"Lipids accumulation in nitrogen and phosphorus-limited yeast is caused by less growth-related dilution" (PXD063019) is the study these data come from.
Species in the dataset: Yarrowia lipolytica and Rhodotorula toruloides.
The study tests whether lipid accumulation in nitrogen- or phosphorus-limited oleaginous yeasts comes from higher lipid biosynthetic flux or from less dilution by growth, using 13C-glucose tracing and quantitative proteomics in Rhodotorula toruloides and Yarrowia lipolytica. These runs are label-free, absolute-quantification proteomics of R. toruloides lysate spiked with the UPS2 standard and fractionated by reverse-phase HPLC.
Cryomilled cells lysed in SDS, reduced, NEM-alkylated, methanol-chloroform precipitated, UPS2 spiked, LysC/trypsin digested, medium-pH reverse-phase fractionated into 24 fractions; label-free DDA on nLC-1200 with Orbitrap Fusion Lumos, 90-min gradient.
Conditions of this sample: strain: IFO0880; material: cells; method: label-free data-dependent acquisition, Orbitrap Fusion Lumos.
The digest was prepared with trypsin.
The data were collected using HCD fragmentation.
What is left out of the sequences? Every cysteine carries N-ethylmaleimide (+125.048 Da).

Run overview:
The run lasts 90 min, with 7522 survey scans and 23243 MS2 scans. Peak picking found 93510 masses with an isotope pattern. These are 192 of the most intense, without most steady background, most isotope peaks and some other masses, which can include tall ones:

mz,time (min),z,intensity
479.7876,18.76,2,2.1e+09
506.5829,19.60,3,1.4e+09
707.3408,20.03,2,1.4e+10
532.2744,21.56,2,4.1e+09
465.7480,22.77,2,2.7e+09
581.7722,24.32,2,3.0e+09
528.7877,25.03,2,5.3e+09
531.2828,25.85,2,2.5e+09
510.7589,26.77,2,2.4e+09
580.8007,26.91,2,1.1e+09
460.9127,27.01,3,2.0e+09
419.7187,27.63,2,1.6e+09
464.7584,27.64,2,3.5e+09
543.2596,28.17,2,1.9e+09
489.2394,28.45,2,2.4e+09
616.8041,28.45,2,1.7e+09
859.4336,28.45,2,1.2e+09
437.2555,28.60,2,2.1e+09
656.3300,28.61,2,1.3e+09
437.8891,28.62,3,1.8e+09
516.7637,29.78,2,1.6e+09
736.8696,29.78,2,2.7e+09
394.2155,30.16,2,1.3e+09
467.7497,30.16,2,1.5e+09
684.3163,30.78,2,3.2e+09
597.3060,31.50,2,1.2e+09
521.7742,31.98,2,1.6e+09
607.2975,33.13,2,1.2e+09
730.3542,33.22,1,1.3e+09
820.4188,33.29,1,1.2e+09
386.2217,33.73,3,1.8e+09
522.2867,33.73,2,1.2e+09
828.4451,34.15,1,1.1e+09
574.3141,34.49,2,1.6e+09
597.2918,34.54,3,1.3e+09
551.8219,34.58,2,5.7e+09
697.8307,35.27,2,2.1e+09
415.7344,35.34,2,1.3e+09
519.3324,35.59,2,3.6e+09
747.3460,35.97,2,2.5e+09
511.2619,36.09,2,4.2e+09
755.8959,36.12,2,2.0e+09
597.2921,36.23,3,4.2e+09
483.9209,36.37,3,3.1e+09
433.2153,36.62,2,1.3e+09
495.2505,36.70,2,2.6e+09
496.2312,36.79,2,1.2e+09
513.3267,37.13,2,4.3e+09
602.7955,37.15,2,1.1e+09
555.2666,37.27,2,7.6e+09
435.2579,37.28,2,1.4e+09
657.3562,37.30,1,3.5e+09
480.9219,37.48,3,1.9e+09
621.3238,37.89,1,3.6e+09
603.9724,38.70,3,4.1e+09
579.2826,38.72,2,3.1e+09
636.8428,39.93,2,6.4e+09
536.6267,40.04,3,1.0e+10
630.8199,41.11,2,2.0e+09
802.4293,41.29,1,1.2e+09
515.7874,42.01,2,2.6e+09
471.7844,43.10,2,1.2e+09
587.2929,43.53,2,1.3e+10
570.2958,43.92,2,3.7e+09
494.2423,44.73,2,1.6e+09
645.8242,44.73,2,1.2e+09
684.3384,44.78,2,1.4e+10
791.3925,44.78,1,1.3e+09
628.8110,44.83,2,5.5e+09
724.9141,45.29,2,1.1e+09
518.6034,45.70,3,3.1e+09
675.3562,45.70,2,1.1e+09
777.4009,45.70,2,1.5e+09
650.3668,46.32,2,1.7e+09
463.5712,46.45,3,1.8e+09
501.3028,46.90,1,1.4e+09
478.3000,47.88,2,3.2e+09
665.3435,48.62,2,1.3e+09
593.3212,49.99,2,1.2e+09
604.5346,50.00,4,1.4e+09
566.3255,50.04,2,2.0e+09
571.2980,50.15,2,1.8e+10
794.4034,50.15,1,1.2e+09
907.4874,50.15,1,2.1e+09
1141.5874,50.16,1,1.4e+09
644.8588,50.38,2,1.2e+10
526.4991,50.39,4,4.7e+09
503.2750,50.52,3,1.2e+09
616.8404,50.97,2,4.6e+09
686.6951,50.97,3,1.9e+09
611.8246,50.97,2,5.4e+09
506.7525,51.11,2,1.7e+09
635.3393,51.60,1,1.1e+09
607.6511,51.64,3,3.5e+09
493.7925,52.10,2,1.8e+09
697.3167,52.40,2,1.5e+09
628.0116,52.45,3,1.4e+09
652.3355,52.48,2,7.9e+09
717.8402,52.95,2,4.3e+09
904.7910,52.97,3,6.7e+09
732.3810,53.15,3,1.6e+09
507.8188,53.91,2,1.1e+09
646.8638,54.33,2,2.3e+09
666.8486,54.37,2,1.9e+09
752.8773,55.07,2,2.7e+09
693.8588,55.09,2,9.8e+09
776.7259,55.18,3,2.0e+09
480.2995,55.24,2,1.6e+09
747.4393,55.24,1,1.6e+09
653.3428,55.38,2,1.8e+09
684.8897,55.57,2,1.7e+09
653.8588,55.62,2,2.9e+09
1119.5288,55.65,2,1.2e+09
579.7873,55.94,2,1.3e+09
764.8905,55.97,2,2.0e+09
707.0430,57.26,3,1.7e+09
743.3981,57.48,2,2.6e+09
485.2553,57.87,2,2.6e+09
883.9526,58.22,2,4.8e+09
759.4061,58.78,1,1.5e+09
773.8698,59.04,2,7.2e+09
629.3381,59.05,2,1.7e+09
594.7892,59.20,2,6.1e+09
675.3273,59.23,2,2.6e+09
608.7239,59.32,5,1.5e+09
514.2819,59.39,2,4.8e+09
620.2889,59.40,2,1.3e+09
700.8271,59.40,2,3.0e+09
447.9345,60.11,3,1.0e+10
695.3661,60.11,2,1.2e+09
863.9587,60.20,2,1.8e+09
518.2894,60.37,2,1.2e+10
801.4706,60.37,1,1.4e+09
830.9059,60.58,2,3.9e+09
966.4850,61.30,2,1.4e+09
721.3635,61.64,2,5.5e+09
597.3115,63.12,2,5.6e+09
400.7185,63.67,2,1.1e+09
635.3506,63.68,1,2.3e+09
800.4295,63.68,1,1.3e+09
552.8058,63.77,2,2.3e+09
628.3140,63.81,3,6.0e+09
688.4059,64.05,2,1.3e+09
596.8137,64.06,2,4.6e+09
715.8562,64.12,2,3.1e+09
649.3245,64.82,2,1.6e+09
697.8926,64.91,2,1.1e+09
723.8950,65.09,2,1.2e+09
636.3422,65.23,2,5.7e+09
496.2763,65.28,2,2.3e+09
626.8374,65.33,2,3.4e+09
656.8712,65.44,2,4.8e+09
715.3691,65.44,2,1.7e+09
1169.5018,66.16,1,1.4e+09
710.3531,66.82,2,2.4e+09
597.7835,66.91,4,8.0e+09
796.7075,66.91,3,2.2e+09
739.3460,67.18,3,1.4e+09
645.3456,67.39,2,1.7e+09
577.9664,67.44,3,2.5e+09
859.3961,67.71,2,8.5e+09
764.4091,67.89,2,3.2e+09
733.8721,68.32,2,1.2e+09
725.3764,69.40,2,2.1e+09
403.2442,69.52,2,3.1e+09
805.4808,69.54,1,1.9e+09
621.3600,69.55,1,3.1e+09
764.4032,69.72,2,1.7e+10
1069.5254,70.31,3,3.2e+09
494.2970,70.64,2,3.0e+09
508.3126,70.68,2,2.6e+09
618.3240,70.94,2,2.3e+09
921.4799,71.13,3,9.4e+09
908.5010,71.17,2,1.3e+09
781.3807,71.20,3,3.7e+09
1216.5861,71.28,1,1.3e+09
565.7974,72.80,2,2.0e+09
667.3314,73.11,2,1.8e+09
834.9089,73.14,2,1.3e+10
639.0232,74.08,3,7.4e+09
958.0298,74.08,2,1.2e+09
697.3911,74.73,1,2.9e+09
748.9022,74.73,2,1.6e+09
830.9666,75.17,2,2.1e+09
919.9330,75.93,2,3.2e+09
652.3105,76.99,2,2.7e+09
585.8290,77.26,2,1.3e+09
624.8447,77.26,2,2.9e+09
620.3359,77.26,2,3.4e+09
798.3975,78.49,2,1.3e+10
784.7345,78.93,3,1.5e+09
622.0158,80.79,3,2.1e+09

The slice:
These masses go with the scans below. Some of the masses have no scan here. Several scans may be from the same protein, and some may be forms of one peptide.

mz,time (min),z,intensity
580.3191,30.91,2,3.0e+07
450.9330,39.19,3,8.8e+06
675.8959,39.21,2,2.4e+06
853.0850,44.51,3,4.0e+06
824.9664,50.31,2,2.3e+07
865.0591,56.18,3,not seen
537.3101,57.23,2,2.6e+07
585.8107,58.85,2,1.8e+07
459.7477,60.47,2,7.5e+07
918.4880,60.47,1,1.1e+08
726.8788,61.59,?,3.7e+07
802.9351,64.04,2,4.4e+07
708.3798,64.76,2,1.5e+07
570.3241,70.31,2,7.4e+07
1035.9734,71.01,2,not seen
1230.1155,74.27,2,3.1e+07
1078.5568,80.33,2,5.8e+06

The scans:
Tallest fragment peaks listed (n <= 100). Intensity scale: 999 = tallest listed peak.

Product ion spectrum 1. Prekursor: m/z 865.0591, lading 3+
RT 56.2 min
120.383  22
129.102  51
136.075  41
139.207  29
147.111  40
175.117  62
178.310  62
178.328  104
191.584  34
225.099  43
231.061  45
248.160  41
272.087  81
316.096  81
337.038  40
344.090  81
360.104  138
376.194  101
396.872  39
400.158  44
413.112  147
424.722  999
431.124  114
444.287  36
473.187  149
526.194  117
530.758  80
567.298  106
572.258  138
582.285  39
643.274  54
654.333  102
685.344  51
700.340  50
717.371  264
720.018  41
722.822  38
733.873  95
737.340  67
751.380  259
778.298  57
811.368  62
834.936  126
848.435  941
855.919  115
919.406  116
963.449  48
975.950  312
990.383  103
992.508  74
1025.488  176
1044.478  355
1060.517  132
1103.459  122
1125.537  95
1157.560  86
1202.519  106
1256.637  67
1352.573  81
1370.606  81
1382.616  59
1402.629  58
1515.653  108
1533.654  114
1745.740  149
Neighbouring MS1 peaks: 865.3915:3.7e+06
Plausible peptides:
* DCSLVLSESHSSYPDPPSPASHR: 0.99
From: Cns1/TTC4 wheel domain-containing protein (AAT19DRAFT_10357, A0A2T0A0H6)
Matched peaks: 175.117 y1 | 567.298 y5 | 654.333 y6 | 751.380 y7 | 376.194 y7 2+ | 848.435 y8 | 424.722 y8 2+ | 963.449 y9 | 1060.517 y10 | 530.758 y10 2+ | 811.368 y15 2+ | 919.406 y17 2+ | 975.950 y18 2+ | 1025.488 y19 2+ | 1125.537 y21 2+ | 344.090 b2 | 431.124 b3 | 643.274 b5 | 1370.606 b12 | 1533.654 b13 | 1745.740 b15 | 413.112 b3-H2O | 526.194 b4-H2O | 1352.573 b12-H2O | 1515.653 b13-H2O | 316.096 a2 | 225.099 int(SH) | 136.075 imm(Y)

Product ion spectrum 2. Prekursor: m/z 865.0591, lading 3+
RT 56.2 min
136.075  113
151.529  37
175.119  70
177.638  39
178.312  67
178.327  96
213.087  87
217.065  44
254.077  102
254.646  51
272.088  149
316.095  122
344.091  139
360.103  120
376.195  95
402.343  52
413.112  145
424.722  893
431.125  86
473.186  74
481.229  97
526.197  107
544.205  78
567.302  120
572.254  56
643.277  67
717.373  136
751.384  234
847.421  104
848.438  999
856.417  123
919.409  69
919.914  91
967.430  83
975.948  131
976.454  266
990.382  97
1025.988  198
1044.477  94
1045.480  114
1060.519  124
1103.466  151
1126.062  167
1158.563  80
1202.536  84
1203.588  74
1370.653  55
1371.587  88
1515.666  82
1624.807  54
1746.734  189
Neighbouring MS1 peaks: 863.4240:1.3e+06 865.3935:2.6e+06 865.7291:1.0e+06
The same precursor as scan 1 and at about the same time. Shared peaks include that scan's y5, y7, y7 2+, y8, y8 2+, y10, y17 2+ and y18 2+.
Plausible peptides:
* DCSLVLSESHSSYPDPPSPASHR: 0.90
From: Cns1/TTC4 wheel domain-containing protein (AAT19DRAFT_10357, A0A2T0A0H6)
Matched peaks: 175.119 y1 | 567.302 y5 | 751.384 y7 | 376.195 y7 2+ | 848.438 y8 | 424.722 y8 2+ | 1060.519 y10 | 919.409 y17 2+ | 975.948 y18 2+ | 344.091 b2 | 431.125 b3 | 544.205 b4 | 643.277 b5 | 967.430 y18-NH3 2+ | 413.112 b3-H2O | 526.197 b4-H2O | 316.095 a2 | 213.087 int(PD) | 136.075 imm(Y) | 919.914 y17 2+ 13C | 976.454 y18 2+ 13C

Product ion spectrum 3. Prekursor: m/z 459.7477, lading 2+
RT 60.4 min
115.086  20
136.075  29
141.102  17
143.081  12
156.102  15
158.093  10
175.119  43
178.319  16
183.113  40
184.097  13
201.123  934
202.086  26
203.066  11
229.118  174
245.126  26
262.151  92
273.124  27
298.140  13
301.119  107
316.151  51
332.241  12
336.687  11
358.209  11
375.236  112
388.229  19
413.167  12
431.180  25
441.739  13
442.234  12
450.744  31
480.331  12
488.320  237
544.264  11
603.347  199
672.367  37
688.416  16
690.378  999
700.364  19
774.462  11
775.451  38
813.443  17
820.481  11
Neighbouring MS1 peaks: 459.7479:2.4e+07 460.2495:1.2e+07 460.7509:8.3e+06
Plausible peptides:
* DLSDLISR: 0.99
From: BY PROTMAP: gi|472586200|gb|EMS23728.1| glycosyltransferase family 90 protein [Rhodosporidium toruloides NP11] gi|647397714|emb|CDR40950.1| RHTO0S05e09538g1_1 [Rhodosporidium toruloides] (FGENESH: predicted gene_12.255, A0A0K3CKP4)
Matched peaks: 175.119 y1 | 262.151 y2 | 375.236 y3 | 488.320 y4 | 603.347 y5 | 690.378 y6 | 229.118 b2 | 316.151 b3 | 431.180 b4 | 544.264 b5 | 158.093 y1-NH3 | 245.126 y2-NH3 | 358.209 y3-NH3 | 672.367 y6-H2O | 336.687 y6-H2O 2+ | 298.140 b3-H2O | 413.167 b4-H2O | 201.123 a2 | 450.744 precursor-H2O 2+ | 203.066 int(SD)

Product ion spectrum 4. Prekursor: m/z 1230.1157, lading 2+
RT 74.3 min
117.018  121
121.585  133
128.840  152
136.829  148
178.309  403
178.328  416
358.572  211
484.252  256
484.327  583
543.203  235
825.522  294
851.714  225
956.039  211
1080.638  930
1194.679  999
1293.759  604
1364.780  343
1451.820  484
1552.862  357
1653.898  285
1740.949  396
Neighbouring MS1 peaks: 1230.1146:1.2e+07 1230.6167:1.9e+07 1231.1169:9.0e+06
Plausible peptides:
* TDSDAASASTTSAVNPSAIVEPVLR: 0.90
From: Alpha/Beta hydrolase fold (FGENESH: predicted gene_17.27, A0A0K3CQP9)
Matched peaks: 484.327 y4 | 825.522 y7 | 1080.638 y10 | 1194.679 y11 | 1293.759 y12 | 1364.780 y13 | 1451.820 y14 | 1552.862 y15 | 1653.898 y16 | 1740.949 y17 | 543.203 b6-H2O

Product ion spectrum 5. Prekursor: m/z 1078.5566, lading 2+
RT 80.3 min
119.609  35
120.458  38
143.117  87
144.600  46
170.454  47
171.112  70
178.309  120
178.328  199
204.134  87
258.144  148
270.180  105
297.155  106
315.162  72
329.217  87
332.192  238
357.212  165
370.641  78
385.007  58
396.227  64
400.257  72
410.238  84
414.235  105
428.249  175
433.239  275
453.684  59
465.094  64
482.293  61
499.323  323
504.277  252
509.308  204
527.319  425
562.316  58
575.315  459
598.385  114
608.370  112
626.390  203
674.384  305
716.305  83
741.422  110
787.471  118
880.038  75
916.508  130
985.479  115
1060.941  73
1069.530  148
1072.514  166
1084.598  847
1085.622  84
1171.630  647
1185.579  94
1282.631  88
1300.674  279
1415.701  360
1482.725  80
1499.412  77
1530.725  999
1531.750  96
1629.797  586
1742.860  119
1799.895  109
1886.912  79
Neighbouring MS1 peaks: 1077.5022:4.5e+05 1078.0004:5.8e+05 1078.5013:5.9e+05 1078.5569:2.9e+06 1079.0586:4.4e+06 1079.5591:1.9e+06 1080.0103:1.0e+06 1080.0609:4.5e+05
Plausible peptides:
* GLVSGLVDDESPAEIVAATGAGK: 0.99
From: CPSF A subunit region-domain containing protein (FGENESH: predicted gene_6.2, A0A0K3CBU2)
Matched peaks: 204.134 y2 | 332.192 y4 | 433.239 y5 | 504.277 y6 | 575.315 y7 | 674.384 y8 | 787.471 y9 | 916.508 y10 | 1084.598 y12 | 1171.630 y13 | 1300.674 y14 | 1415.701 y15 | 1530.725 y16 | 1629.797 y17 | 1742.860 y18 | 1799.895 y19 | 1886.912 y20 | 171.112 b2 | 270.180 b3 | 357.212 b4 | 414.235 b5 | 527.319 b6 | 626.390 b7 | 741.422 b8 | 985.479 b10 | 1072.514 b11 | 1482.725 b15 | 258.144 y3-NH3 | 315.162 y4-NH3 | 396.227 b5-H2O | 509.308 b6-H2O | 608.370 b7-H2O | 143.117 a2 | 329.217 a4 | 499.323 a6

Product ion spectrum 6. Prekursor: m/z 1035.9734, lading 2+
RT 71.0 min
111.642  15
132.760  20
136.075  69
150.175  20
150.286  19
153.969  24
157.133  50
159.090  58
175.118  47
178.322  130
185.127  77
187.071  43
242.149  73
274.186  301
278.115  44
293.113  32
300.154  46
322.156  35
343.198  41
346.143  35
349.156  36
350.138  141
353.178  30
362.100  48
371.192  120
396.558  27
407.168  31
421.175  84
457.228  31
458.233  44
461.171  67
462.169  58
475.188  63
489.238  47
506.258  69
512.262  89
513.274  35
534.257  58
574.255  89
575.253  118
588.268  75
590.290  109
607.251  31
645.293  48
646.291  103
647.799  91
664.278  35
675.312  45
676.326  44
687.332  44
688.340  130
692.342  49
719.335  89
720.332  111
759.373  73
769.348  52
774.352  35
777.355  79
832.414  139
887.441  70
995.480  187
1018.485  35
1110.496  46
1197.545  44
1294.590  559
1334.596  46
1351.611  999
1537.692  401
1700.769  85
Plausible peptides:
* ALGEYWGPSDYLENSDVR: 0.99
From: BY PROTMAP: gi|472586200|gb|EMS23728.1| glycosyltransferase family 90 protein [Rhodosporidium toruloides NP11] gi|647397714|emb|CDR40950.1| RHTO0S05e09538g1_1 [Rhodosporidium toruloides] (FGENESH: predicted gene_12.255, A0A0K3CKP4)
Matched peaks: 175.118 y1 | 274.186 y2 | 590.290 y5 | 719.335 y6 | 832.414 y7 | 995.480 y8 | 1110.496 y9 | 1197.545 y10 | 1294.590 y11 | 647.799 y11 2+ | 1351.611 y12 | 1537.692 y13 | 769.348 y13 2+ | 1700.769 y14 | 185.127 b2 | 242.149 b3 | 371.192 b4 | 534.257 b5 | 720.332 b6 | 777.355 b7 | 458.233 y4-H2O | 353.178 b4-H2O | 1334.596 b12-H2O | 157.133 a2 | 343.198 a4 | 506.258 a5 | 692.342 a6 | 187.071 int(GE) | 293.113 int(EY) | 300.154 int(LGE) | 407.168 int(YWG) | 136.075 imm(Y) | 159.090 imm(W)

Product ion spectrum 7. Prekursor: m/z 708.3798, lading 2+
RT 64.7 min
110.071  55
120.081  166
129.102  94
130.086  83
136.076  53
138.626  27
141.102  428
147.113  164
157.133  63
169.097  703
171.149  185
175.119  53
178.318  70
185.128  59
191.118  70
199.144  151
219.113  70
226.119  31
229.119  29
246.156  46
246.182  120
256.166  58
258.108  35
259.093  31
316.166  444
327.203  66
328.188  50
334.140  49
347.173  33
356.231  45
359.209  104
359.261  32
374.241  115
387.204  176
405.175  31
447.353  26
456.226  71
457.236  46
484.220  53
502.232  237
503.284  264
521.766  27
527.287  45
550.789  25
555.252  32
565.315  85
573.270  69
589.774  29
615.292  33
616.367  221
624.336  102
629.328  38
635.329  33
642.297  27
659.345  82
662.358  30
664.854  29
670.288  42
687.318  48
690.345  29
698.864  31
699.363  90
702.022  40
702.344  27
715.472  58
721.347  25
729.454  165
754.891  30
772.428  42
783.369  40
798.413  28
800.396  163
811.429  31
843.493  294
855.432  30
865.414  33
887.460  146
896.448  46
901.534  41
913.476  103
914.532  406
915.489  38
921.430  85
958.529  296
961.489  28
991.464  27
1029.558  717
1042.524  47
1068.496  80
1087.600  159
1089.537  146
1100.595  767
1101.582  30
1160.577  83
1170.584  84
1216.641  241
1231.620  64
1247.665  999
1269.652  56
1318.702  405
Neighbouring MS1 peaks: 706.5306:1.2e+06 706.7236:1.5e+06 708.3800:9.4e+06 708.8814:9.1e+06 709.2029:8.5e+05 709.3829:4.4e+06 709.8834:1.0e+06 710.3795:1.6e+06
Plausible peptides:
* PAFADANLIEQVK: 0.99
From: Uncharacterized protein (AAT19DRAFT_13177, A0A2T0ADR8)
Matched peaks: 147.113 y1 | 246.182 y2 | 374.241 y3 | 503.284 y4 | 616.367 y5 | 729.454 y6 | 843.493 y7 | 914.532 y8 | 1029.558 y9 | 1100.595 y10 | 1247.665 y11 | 624.336 y11 2+ | 1318.702 y12 | 169.097 b2 | 316.166 b3 | 387.204 b4 | 502.232 b5 | 573.270 b6 | 687.318 b7 | 800.396 b8 | 913.476 b9 | 1042.524 b10 | 1170.584 b11 | 1269.652 b12 | 129.102 y1-H2O | 130.086 y1-NH3 | 356.231 y3-H2O | 484.220 b5-H2O | 555.252 b6-H2O | 670.288 b7-NH3 | 783.369 b8-NH3 | 896.448 b9-NH3 | 141.102 a2 | 359.209 a4 | 191.118 int(AF-CO) | 219.113 int(AF) | 258.108 int(EQ) | 334.140 int(FAD) | 405.175 int(AFAD) | 120.081 imm(F)

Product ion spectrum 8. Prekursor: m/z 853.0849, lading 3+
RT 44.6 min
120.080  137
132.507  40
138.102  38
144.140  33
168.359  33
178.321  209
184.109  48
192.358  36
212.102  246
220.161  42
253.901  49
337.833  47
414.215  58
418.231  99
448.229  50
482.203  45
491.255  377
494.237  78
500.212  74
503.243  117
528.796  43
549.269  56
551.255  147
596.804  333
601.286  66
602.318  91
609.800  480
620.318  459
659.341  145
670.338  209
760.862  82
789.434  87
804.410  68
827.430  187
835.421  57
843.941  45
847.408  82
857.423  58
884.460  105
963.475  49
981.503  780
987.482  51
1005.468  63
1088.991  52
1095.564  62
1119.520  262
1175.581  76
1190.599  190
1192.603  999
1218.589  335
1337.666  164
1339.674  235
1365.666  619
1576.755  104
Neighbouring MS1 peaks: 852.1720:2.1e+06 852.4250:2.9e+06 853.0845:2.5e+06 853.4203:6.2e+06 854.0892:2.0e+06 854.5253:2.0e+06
Plausible peptides:
* RGYATAPSNSNVFPNPGPAGPSPSSK: 0.99
From: MICOS complex subunit MIC60 (FGENESH: predicted gene_1.532, A0A0K3CBZ7)
Matched peaks: 418.231 y4 | 602.318 y6 | 659.341 y7 | 827.430 y9 | 414.215 y9 2+ | 884.460 y10 | 981.503 y11 | 491.255 y11 2+ | 1192.603 y13 | 596.804 y13 2+ | 1339.674 y14 | 670.338 y14 2+ | 448.229 b4 | 620.318 b6 | 804.410 b8 | 1005.468 b10 | 503.243 b10 2+ | 1119.520 b11 | 1218.589 b12 | 609.800 b12 2+ | 1365.666 b13 | 1576.755 b15 | 1175.581 y13-NH3 | 494.237 b10-H2O 2+ | 551.255 b11-H2O 2+ | 601.286 b12-NH3 2+ | 1190.599 a12 | 1337.666 a13 | 847.408 precursor-NH3 3+ | 184.109 int(PN-CO) | 212.102 int(PN) | 500.212 int(PSNSN) | 120.080 imm(F)

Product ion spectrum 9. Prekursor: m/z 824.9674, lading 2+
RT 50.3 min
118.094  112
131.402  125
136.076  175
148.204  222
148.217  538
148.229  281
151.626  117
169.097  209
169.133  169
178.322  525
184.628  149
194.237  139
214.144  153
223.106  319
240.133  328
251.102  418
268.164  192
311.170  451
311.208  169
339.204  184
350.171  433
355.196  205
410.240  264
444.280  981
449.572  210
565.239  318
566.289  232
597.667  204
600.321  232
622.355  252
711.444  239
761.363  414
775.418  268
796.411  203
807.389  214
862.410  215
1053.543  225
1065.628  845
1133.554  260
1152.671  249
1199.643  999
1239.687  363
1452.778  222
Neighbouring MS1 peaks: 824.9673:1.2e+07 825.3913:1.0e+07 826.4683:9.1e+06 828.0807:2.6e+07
Plausible peptides:
* VPAAASSPVASPAVPTVK: 0.99
From: MICOS complex subunit MIC60 (FGENESH: predicted gene_1.532, A0A0K3CBZ7)
Matched peaks: 444.280 y4 | 711.444 y7 | 1065.628 y11 | 1152.671 y12 | 1239.687 y13 | 1452.778 y16 | 775.418 y17 2+ | 268.164 b3 | 339.204 b4 | 410.240 b5 | 566.289 b7-H2O | 169.133 a2 | 311.208 a4 | 240.133 int(PAA) | 311.170 int(PAAA) | 355.196 int(SPVA)

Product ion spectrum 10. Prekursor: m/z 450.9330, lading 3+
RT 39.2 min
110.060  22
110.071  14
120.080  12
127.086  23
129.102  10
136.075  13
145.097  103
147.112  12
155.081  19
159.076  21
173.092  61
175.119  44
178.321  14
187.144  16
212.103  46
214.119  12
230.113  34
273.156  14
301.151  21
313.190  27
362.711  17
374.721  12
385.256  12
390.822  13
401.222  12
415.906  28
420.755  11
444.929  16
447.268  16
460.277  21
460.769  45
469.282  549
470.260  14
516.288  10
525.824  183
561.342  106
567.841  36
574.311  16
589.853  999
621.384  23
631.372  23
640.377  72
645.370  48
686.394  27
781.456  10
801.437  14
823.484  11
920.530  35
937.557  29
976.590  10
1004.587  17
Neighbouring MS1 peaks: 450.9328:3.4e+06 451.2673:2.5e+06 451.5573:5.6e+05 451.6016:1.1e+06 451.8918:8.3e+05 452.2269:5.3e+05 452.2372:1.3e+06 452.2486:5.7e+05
Plausible peptides:
* ATGALPTTPRPLR: 0.99
From: Uncharacterized protein (AAT19DRAFT_13177, A0A2T0ADR8)
Matched peaks: 175.119 y1 | 385.256 y3 | 420.755 y7 2+ | 937.557 y8 | 469.282 y8 2+ | 525.824 y9 2+ | 561.342 y10 2+ | 589.853 y11 2+ | 640.377 y12 2+ | 173.092 b2 | 230.113 b3 | 301.151 b4 | 621.384 y5-NH3 | 823.484 y7-NH3 | 920.530 y8-NH3 | 460.277 y8-H2O 2+ | 460.769 y8-NH3 2+ | 631.372 y12-H2O 2+ | 155.081 b2-H2O | 212.103 b3-H2O | 145.097 a2 | 273.156 a4 | 444.929 precursor-H2O 3+ | 159.076 int(TG)

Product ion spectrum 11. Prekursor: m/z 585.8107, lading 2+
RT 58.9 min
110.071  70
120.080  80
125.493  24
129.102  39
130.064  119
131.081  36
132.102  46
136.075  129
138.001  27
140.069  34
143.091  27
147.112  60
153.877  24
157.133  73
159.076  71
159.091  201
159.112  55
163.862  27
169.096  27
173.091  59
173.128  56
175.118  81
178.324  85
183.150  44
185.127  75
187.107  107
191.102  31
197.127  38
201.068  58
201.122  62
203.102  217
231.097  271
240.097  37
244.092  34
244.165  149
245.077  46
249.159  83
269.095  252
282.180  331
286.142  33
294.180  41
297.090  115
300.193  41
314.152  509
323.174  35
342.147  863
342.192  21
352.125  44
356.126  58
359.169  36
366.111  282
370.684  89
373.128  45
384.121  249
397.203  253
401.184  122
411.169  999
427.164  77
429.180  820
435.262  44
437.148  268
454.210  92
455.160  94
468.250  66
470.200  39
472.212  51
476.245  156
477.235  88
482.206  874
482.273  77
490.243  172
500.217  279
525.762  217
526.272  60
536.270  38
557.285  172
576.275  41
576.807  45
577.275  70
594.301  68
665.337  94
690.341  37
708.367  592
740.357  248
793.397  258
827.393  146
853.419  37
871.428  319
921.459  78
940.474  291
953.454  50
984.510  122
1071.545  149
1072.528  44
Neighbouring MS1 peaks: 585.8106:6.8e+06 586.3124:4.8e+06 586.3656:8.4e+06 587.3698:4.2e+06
Plausible peptides:
* VSLYPEHGGVL: 0.99
From: MICOS complex subunit MIC60 (FGENESH: predicted gene_1.532, A0A0K3CBZ7)
Matched peaks: 132.102 y1 | 482.273 y5 | 708.367 y7 | 871.428 y8 | 984.510 y9 | 1071.545 y10 | 536.270 y10 2+ | 187.107 b2 | 300.193 b3 | 853.419 y8-H2O | 169.096 b2-H2O | 282.180 b3-H2O | 159.112 a2 | 576.807 precursor-H2O 2+ | 110.071 imm(H) | 136.075 imm(Y)

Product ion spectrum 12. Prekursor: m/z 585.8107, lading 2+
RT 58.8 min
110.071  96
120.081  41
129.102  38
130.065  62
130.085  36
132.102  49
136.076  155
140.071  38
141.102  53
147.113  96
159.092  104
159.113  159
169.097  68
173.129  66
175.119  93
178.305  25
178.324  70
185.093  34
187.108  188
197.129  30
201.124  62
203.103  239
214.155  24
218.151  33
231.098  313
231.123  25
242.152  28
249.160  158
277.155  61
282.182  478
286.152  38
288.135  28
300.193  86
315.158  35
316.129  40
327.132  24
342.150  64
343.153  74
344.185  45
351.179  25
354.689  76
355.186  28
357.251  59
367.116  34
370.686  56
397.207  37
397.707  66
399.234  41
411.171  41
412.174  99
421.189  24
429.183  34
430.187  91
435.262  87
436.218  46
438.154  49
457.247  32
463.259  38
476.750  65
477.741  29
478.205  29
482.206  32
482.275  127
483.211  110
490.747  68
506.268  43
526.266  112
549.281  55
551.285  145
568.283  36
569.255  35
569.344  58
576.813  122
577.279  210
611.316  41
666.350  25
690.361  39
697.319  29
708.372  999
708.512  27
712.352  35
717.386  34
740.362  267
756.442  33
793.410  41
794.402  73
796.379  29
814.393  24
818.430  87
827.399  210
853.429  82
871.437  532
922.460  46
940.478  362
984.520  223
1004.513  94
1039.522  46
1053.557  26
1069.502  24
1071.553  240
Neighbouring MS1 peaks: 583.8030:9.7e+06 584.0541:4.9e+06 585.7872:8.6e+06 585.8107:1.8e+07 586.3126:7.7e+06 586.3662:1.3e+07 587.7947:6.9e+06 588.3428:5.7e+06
The same precursor as scan 11 and at about the same time. The peaks in common include that scan's b2, b3, y1, y5, y7, y8, y9 and y10.
Plausible peptides:
* VSLYPEHGGVL: 0.99
From: MICOS complex subunit MIC60 (FGENESH: predicted gene_1.532, A0A0K3CBZ7)
Matched peaks: 132.102 y1 | 482.275 y5 | 611.316 y6 | 708.372 y7 | 354.689 y7 2+ | 871.437 y8 | 436.218 y8 2+ | 984.520 y9 | 1071.553 y10 | 187.108 b2 | 300.193 b3 | 463.259 b4 | 1039.522 b10 | 690.361 y7-H2O | 853.429 y8-H2O | 169.097 b2-H2O | 282.182 b3-H2O | 159.113 a2 | 435.262 a4 | 576.813 precursor-H2O 2+ | 173.129 int(SL-CO) | 201.124 int(SL) | 249.160 int(LY-CO) | 277.155 int(LY) | 351.179 int(HGGV) | 421.189 int(PEHG) | 478.205 int(PEHGG) | 577.279 int(PEHGGV) | 110.071 imm(H) | 136.076 imm(Y)

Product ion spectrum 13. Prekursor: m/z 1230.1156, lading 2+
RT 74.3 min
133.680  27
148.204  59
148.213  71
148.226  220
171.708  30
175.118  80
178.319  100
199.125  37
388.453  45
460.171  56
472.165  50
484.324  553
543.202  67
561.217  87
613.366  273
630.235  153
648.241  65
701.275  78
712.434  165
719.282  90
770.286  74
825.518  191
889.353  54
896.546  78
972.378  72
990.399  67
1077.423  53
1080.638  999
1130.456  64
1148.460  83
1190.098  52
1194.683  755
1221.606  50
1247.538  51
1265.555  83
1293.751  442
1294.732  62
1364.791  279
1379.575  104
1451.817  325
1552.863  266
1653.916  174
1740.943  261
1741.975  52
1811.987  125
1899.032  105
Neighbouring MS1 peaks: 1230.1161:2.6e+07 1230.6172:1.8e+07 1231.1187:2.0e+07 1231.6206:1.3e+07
The same precursor as scan 4 and at about the same time. Shared peaks include that scan's y10, y11, y12, y13, y14, y15, y16 and y17.
Plausible peptides:
* TDSDAASASTTSAVNPSAIVEPVLR: 0.99
From: Alpha/Beta hydrolase fold (FGENESH: predicted gene_17.27, A0A0K3CQP9)
Matched peaks: 175.118 y1 | 484.324 y4 | 613.366 y5 | 712.434 y6 | 825.518 y7 | 896.546 y8 | 1080.638 y10 | 1194.683 y11 | 1293.751 y12 | 1364.791 y13 | 1451.817 y14 | 1552.863 y15 | 1653.916 y16 | 1740.943 y17 | 1811.987 y18 | 1899.032 y19 | 561.217 b6 | 648.241 b7 | 719.282 b8 | 1265.555 b14 | 1379.575 b15 | 472.165 b5-H2O | 543.202 b6-H2O | 630.235 b7-H2O | 701.275 b8-H2O | 889.353 b10-H2O | 990.399 b11-H2O | 1077.423 b12-H2O | 1148.460 b13-H2O | 1247.538 b14-H2O | 1221.606 precursor-NH3 2+

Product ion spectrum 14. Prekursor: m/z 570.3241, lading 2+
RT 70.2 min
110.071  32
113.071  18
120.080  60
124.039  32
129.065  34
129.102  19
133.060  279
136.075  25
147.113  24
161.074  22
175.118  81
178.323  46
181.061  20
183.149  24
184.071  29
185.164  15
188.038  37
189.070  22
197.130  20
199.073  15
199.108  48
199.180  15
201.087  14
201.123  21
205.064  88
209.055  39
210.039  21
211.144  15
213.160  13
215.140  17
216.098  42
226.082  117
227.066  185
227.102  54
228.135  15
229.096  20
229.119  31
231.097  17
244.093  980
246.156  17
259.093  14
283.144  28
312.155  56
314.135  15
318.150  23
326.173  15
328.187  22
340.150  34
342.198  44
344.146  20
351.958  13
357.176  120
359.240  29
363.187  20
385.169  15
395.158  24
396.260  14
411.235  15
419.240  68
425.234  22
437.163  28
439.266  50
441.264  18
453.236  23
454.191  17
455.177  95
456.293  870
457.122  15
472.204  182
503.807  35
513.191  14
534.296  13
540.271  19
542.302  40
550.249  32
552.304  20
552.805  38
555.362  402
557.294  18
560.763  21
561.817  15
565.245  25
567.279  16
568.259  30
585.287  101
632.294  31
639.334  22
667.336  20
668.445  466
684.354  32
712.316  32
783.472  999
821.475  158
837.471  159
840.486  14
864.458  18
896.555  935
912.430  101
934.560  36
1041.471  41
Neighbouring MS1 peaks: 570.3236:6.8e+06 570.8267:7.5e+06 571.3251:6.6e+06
Plausible peptides:
* DQLDLVPLAR: 0.99
From: CPSF A subunit region-domain containing protein (FGENESH: predicted gene_6.2, A0A0K3CBU2)
Matched peaks: 175.118 y1 | 246.156 y2 | 359.240 y3 | 456.293 y4 | 555.362 y5 | 668.445 y6 | 783.472 y7 | 896.555 y8 | 244.093 b2 | 357.176 b3 | 472.204 b4 | 585.287 b5 | 684.354 b6 | 439.266 y4-NH3 | 503.807 y9-H2O 2+ | 226.082 b2-H2O | 227.066 b2-NH3 | 340.150 b3-NH3 | 454.191 b4-H2O | 455.177 b4-NH3 | 567.279 b5-H2O | 568.259 b5-NH3 | 216.098 a2 | 557.294 a5 | 183.149 int(PL-CO) | 185.164 int(LV-CO) | 197.130 int(VP) | 201.123 int(LD-CO) | 211.144 int(PL) | 213.160 int(LV) | 229.119 int(LD) | 328.187 int(DLV)

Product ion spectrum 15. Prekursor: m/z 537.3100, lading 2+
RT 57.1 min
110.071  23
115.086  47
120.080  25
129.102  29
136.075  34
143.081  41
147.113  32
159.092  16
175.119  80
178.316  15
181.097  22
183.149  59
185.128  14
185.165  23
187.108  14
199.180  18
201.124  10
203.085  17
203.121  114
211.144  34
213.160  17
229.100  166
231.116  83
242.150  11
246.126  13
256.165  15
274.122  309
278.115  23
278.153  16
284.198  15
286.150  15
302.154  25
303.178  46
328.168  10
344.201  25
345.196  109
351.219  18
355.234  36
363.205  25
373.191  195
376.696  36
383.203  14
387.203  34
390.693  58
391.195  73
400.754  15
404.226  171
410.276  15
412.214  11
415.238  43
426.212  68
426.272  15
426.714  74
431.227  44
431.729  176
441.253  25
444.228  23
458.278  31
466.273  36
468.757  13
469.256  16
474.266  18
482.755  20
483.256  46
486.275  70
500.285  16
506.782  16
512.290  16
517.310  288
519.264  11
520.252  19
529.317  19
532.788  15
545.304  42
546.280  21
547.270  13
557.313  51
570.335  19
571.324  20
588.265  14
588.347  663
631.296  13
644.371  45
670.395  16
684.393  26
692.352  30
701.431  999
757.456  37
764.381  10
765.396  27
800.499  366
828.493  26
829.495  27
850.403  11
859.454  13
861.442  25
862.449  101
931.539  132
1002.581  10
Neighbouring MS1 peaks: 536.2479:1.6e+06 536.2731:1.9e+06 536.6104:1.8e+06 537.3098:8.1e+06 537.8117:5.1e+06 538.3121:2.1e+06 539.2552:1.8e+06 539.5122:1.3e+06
Plausible peptides:
* AAMVLALTQR: 0.99
From: Cns1/TTC4 wheel domain-containing protein (AAT19DRAFT_10357, A0A2T0A0H6)
Matched peaks: 175.119 y1 | 303.178 y2 | 404.226 y3 | 517.310 y4 | 588.347 y5 | 701.431 y6 | 351.219 y6 2+ | 800.499 y7 | 400.754 y7 2+ | 931.539 y8 | 466.273 y8 2+ | 1002.581 y9 | 143.081 b2 | 274.122 b3 | 373.191 b4 | 486.275 b5 | 557.313 b6 | 670.395 b7 | 286.150 y2-NH3 | 387.203 y3-NH3 | 500.285 y4-NH3 | 570.335 y5-H2O | 571.324 y5-NH3 | 115.086 a2 | 246.126 a3 | 345.196 a4 | 458.278 a5 | 529.317 a6 | 185.128 int(LA) | 185.165 int(VL-CO) | 203.085 int(AM) | 203.121 int(MV-CO) | 213.160 int(VL) | 231.116 int(MV) | 284.198 int(VLA) | 302.154 int(AMV) | 344.201 int(MVL) | 415.238 int(AMVL)

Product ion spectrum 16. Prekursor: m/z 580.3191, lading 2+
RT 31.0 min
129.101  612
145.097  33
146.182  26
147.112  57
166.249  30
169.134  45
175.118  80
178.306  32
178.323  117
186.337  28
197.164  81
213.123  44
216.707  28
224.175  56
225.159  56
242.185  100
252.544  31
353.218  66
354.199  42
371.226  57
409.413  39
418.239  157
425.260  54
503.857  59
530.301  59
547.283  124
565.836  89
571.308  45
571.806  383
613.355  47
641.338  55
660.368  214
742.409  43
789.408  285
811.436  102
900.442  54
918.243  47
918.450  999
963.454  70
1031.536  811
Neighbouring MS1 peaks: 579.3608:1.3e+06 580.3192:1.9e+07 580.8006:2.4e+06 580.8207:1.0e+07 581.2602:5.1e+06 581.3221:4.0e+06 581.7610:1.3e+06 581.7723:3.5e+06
Plausible peptides:
* KLEELESGVR: 0.99
From: MICOS complex subunit MIC60 (FGENESH: predicted gene_1.532, A0A0K3CBZ7)
Matched peaks: 175.118 y1 | 418.239 y4 | 547.283 y5 | 660.368 y6 | 789.408 y7 | 918.450 y8 | 1031.536 y9 | 242.185 b2 | 371.226 b3 | 613.355 b5 | 900.442 y8-H2O | 224.175 b2-H2O | 225.159 b2-NH3 | 353.218 b3-H2O | 354.199 b3-NH3 | 571.308 precursor-H2O 2+ | 571.806 precursor-NH3 2+

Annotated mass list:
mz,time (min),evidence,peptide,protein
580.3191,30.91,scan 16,KLEELESGVR,MICOS complex subunit MIC60 (A0A0K3CBZ7)
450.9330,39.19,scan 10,ATGALPTTPRPLR,Uncharacterized protein (A0A2T0ADR8)
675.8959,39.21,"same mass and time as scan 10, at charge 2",ATGALPTTPRPLR,Uncharacterized protein (A0A2T0ADR8)
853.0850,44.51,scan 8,RGYATAPSNSNVFPNPGPAGPSPSSK,MICOS complex subunit MIC60 (A0A0K3CBZ7)
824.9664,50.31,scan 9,VPAAASSPVASPAVPTVK,MICOS complex subunit MIC60 (A0A0K3CBZ7)
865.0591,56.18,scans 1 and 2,DCSLVLSESHSSYPDPPSPASHR,Cns1/TTC4 wheel domain-containing protein (A0A2T0A0H6)
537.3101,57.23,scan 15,AAMVLALTQR,Cns1/TTC4 wheel domain-containing protein (A0A2T0A0H6)
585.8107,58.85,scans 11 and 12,VSLYPEHGGVL,MICOS complex subunit MIC60 (A0A0K3CBZ7)
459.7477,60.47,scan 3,DLSDLISR,BY PROTMAP: gi|472586200|gb|EMS23728.1| glycosyltransferase family 90 protein [Rhodosporidium toruloides NP11] gi|647397714|emb|CDR40950.1| RHTO0S05e09538g1_1 [Rhodosporidium toruloides] (A0A0K3CKP4)
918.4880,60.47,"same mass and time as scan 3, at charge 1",DLSDLISR,BY PROTMAP: gi|472586200|gb|EMS23728.1| glycosyltransferase family 90 protein [Rhodosporidium toruloides NP11] gi|647397714|emb|CDR40950.1| RHTO0S05e09538g1_1 [Rhodosporidium toruloides] (A0A0K3CKP4)
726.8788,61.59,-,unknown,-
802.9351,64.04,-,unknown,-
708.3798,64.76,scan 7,PAFADANLIEQVK,Uncharacterized protein (A0A2T0ADR8)
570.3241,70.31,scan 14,DQLDLVPLAR,CPSF A subunit region-domain containing protein (A0A0K3CBU2)
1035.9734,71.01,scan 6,ALGEYWGPSDYLENSDVR,BY PROTMAP: gi|472586200|gb|EMS23728.1| glycosyltransferase family 90 protein [Rhodosporidium toruloides NP11] gi|647397714|emb|CDR40950.1| RHTO0S05e09538g1_1 [Rhodosporidium toruloides] (A0A0K3CKP4)
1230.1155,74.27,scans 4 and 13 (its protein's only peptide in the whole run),TDSDAASASTTSAVNPSAIVEPVLR,Alpha/Beta hydrolase fold (A0A0K3CQP9) (rests on one peptide)
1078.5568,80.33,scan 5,GLVSGLVDDESPAEIVAATGAGK,CPSF A subunit region-domain containing protein (A0A0K3CBU2)

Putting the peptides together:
- Scans 1, 2 and 15: 2 peptides of Cns1/TTC4 wheel domain-containing protein (AAT19DRAFT_10357, A0A2T0A0H6). These scans cover residues 161-183 and 258-267 of its 450 residues.
- Scans 3 and 6: 2 peptides of BY PROTMAP: gi|472586200|gb|EMS23728.1| glycosyltransferase family 90 protein [Rhodosporidium toruloides NP11] gi|647397714|emb|CDR40950.1| RHTO0S05e09538g1_1 [Rhodosporidium toruloides] (FGENESH: predicted gene_12.255, A0A0K3CKP4). These scans cover residues 286-293 and 328-345 of its 707 residues.
- Scans 5 and 14: 2 peptides of CPSF A subunit region-domain containing protein (FGENESH: predicted gene_6.2, A0A0K3CBU2). These scans cover residues 622-644 and 855-864 of its 1587 residues.
- Scans 7 and 10: 2 peptides of Uncharacterized protein (AAT19DRAFT_13177, A0A2T0ADR8). These scans cover residues 368-380 and 1235-1247 of its 1405 residues.
- Scans 8, 9, 11, 12 and 16: 4 peptides of MICOS complex subunit MIC60 (FGENESH: predicted gene_1.532, A0A0K3CBZ7). These scans cover residues 41-66, 236-253, 496-505 and 609-619 of its 709 residues.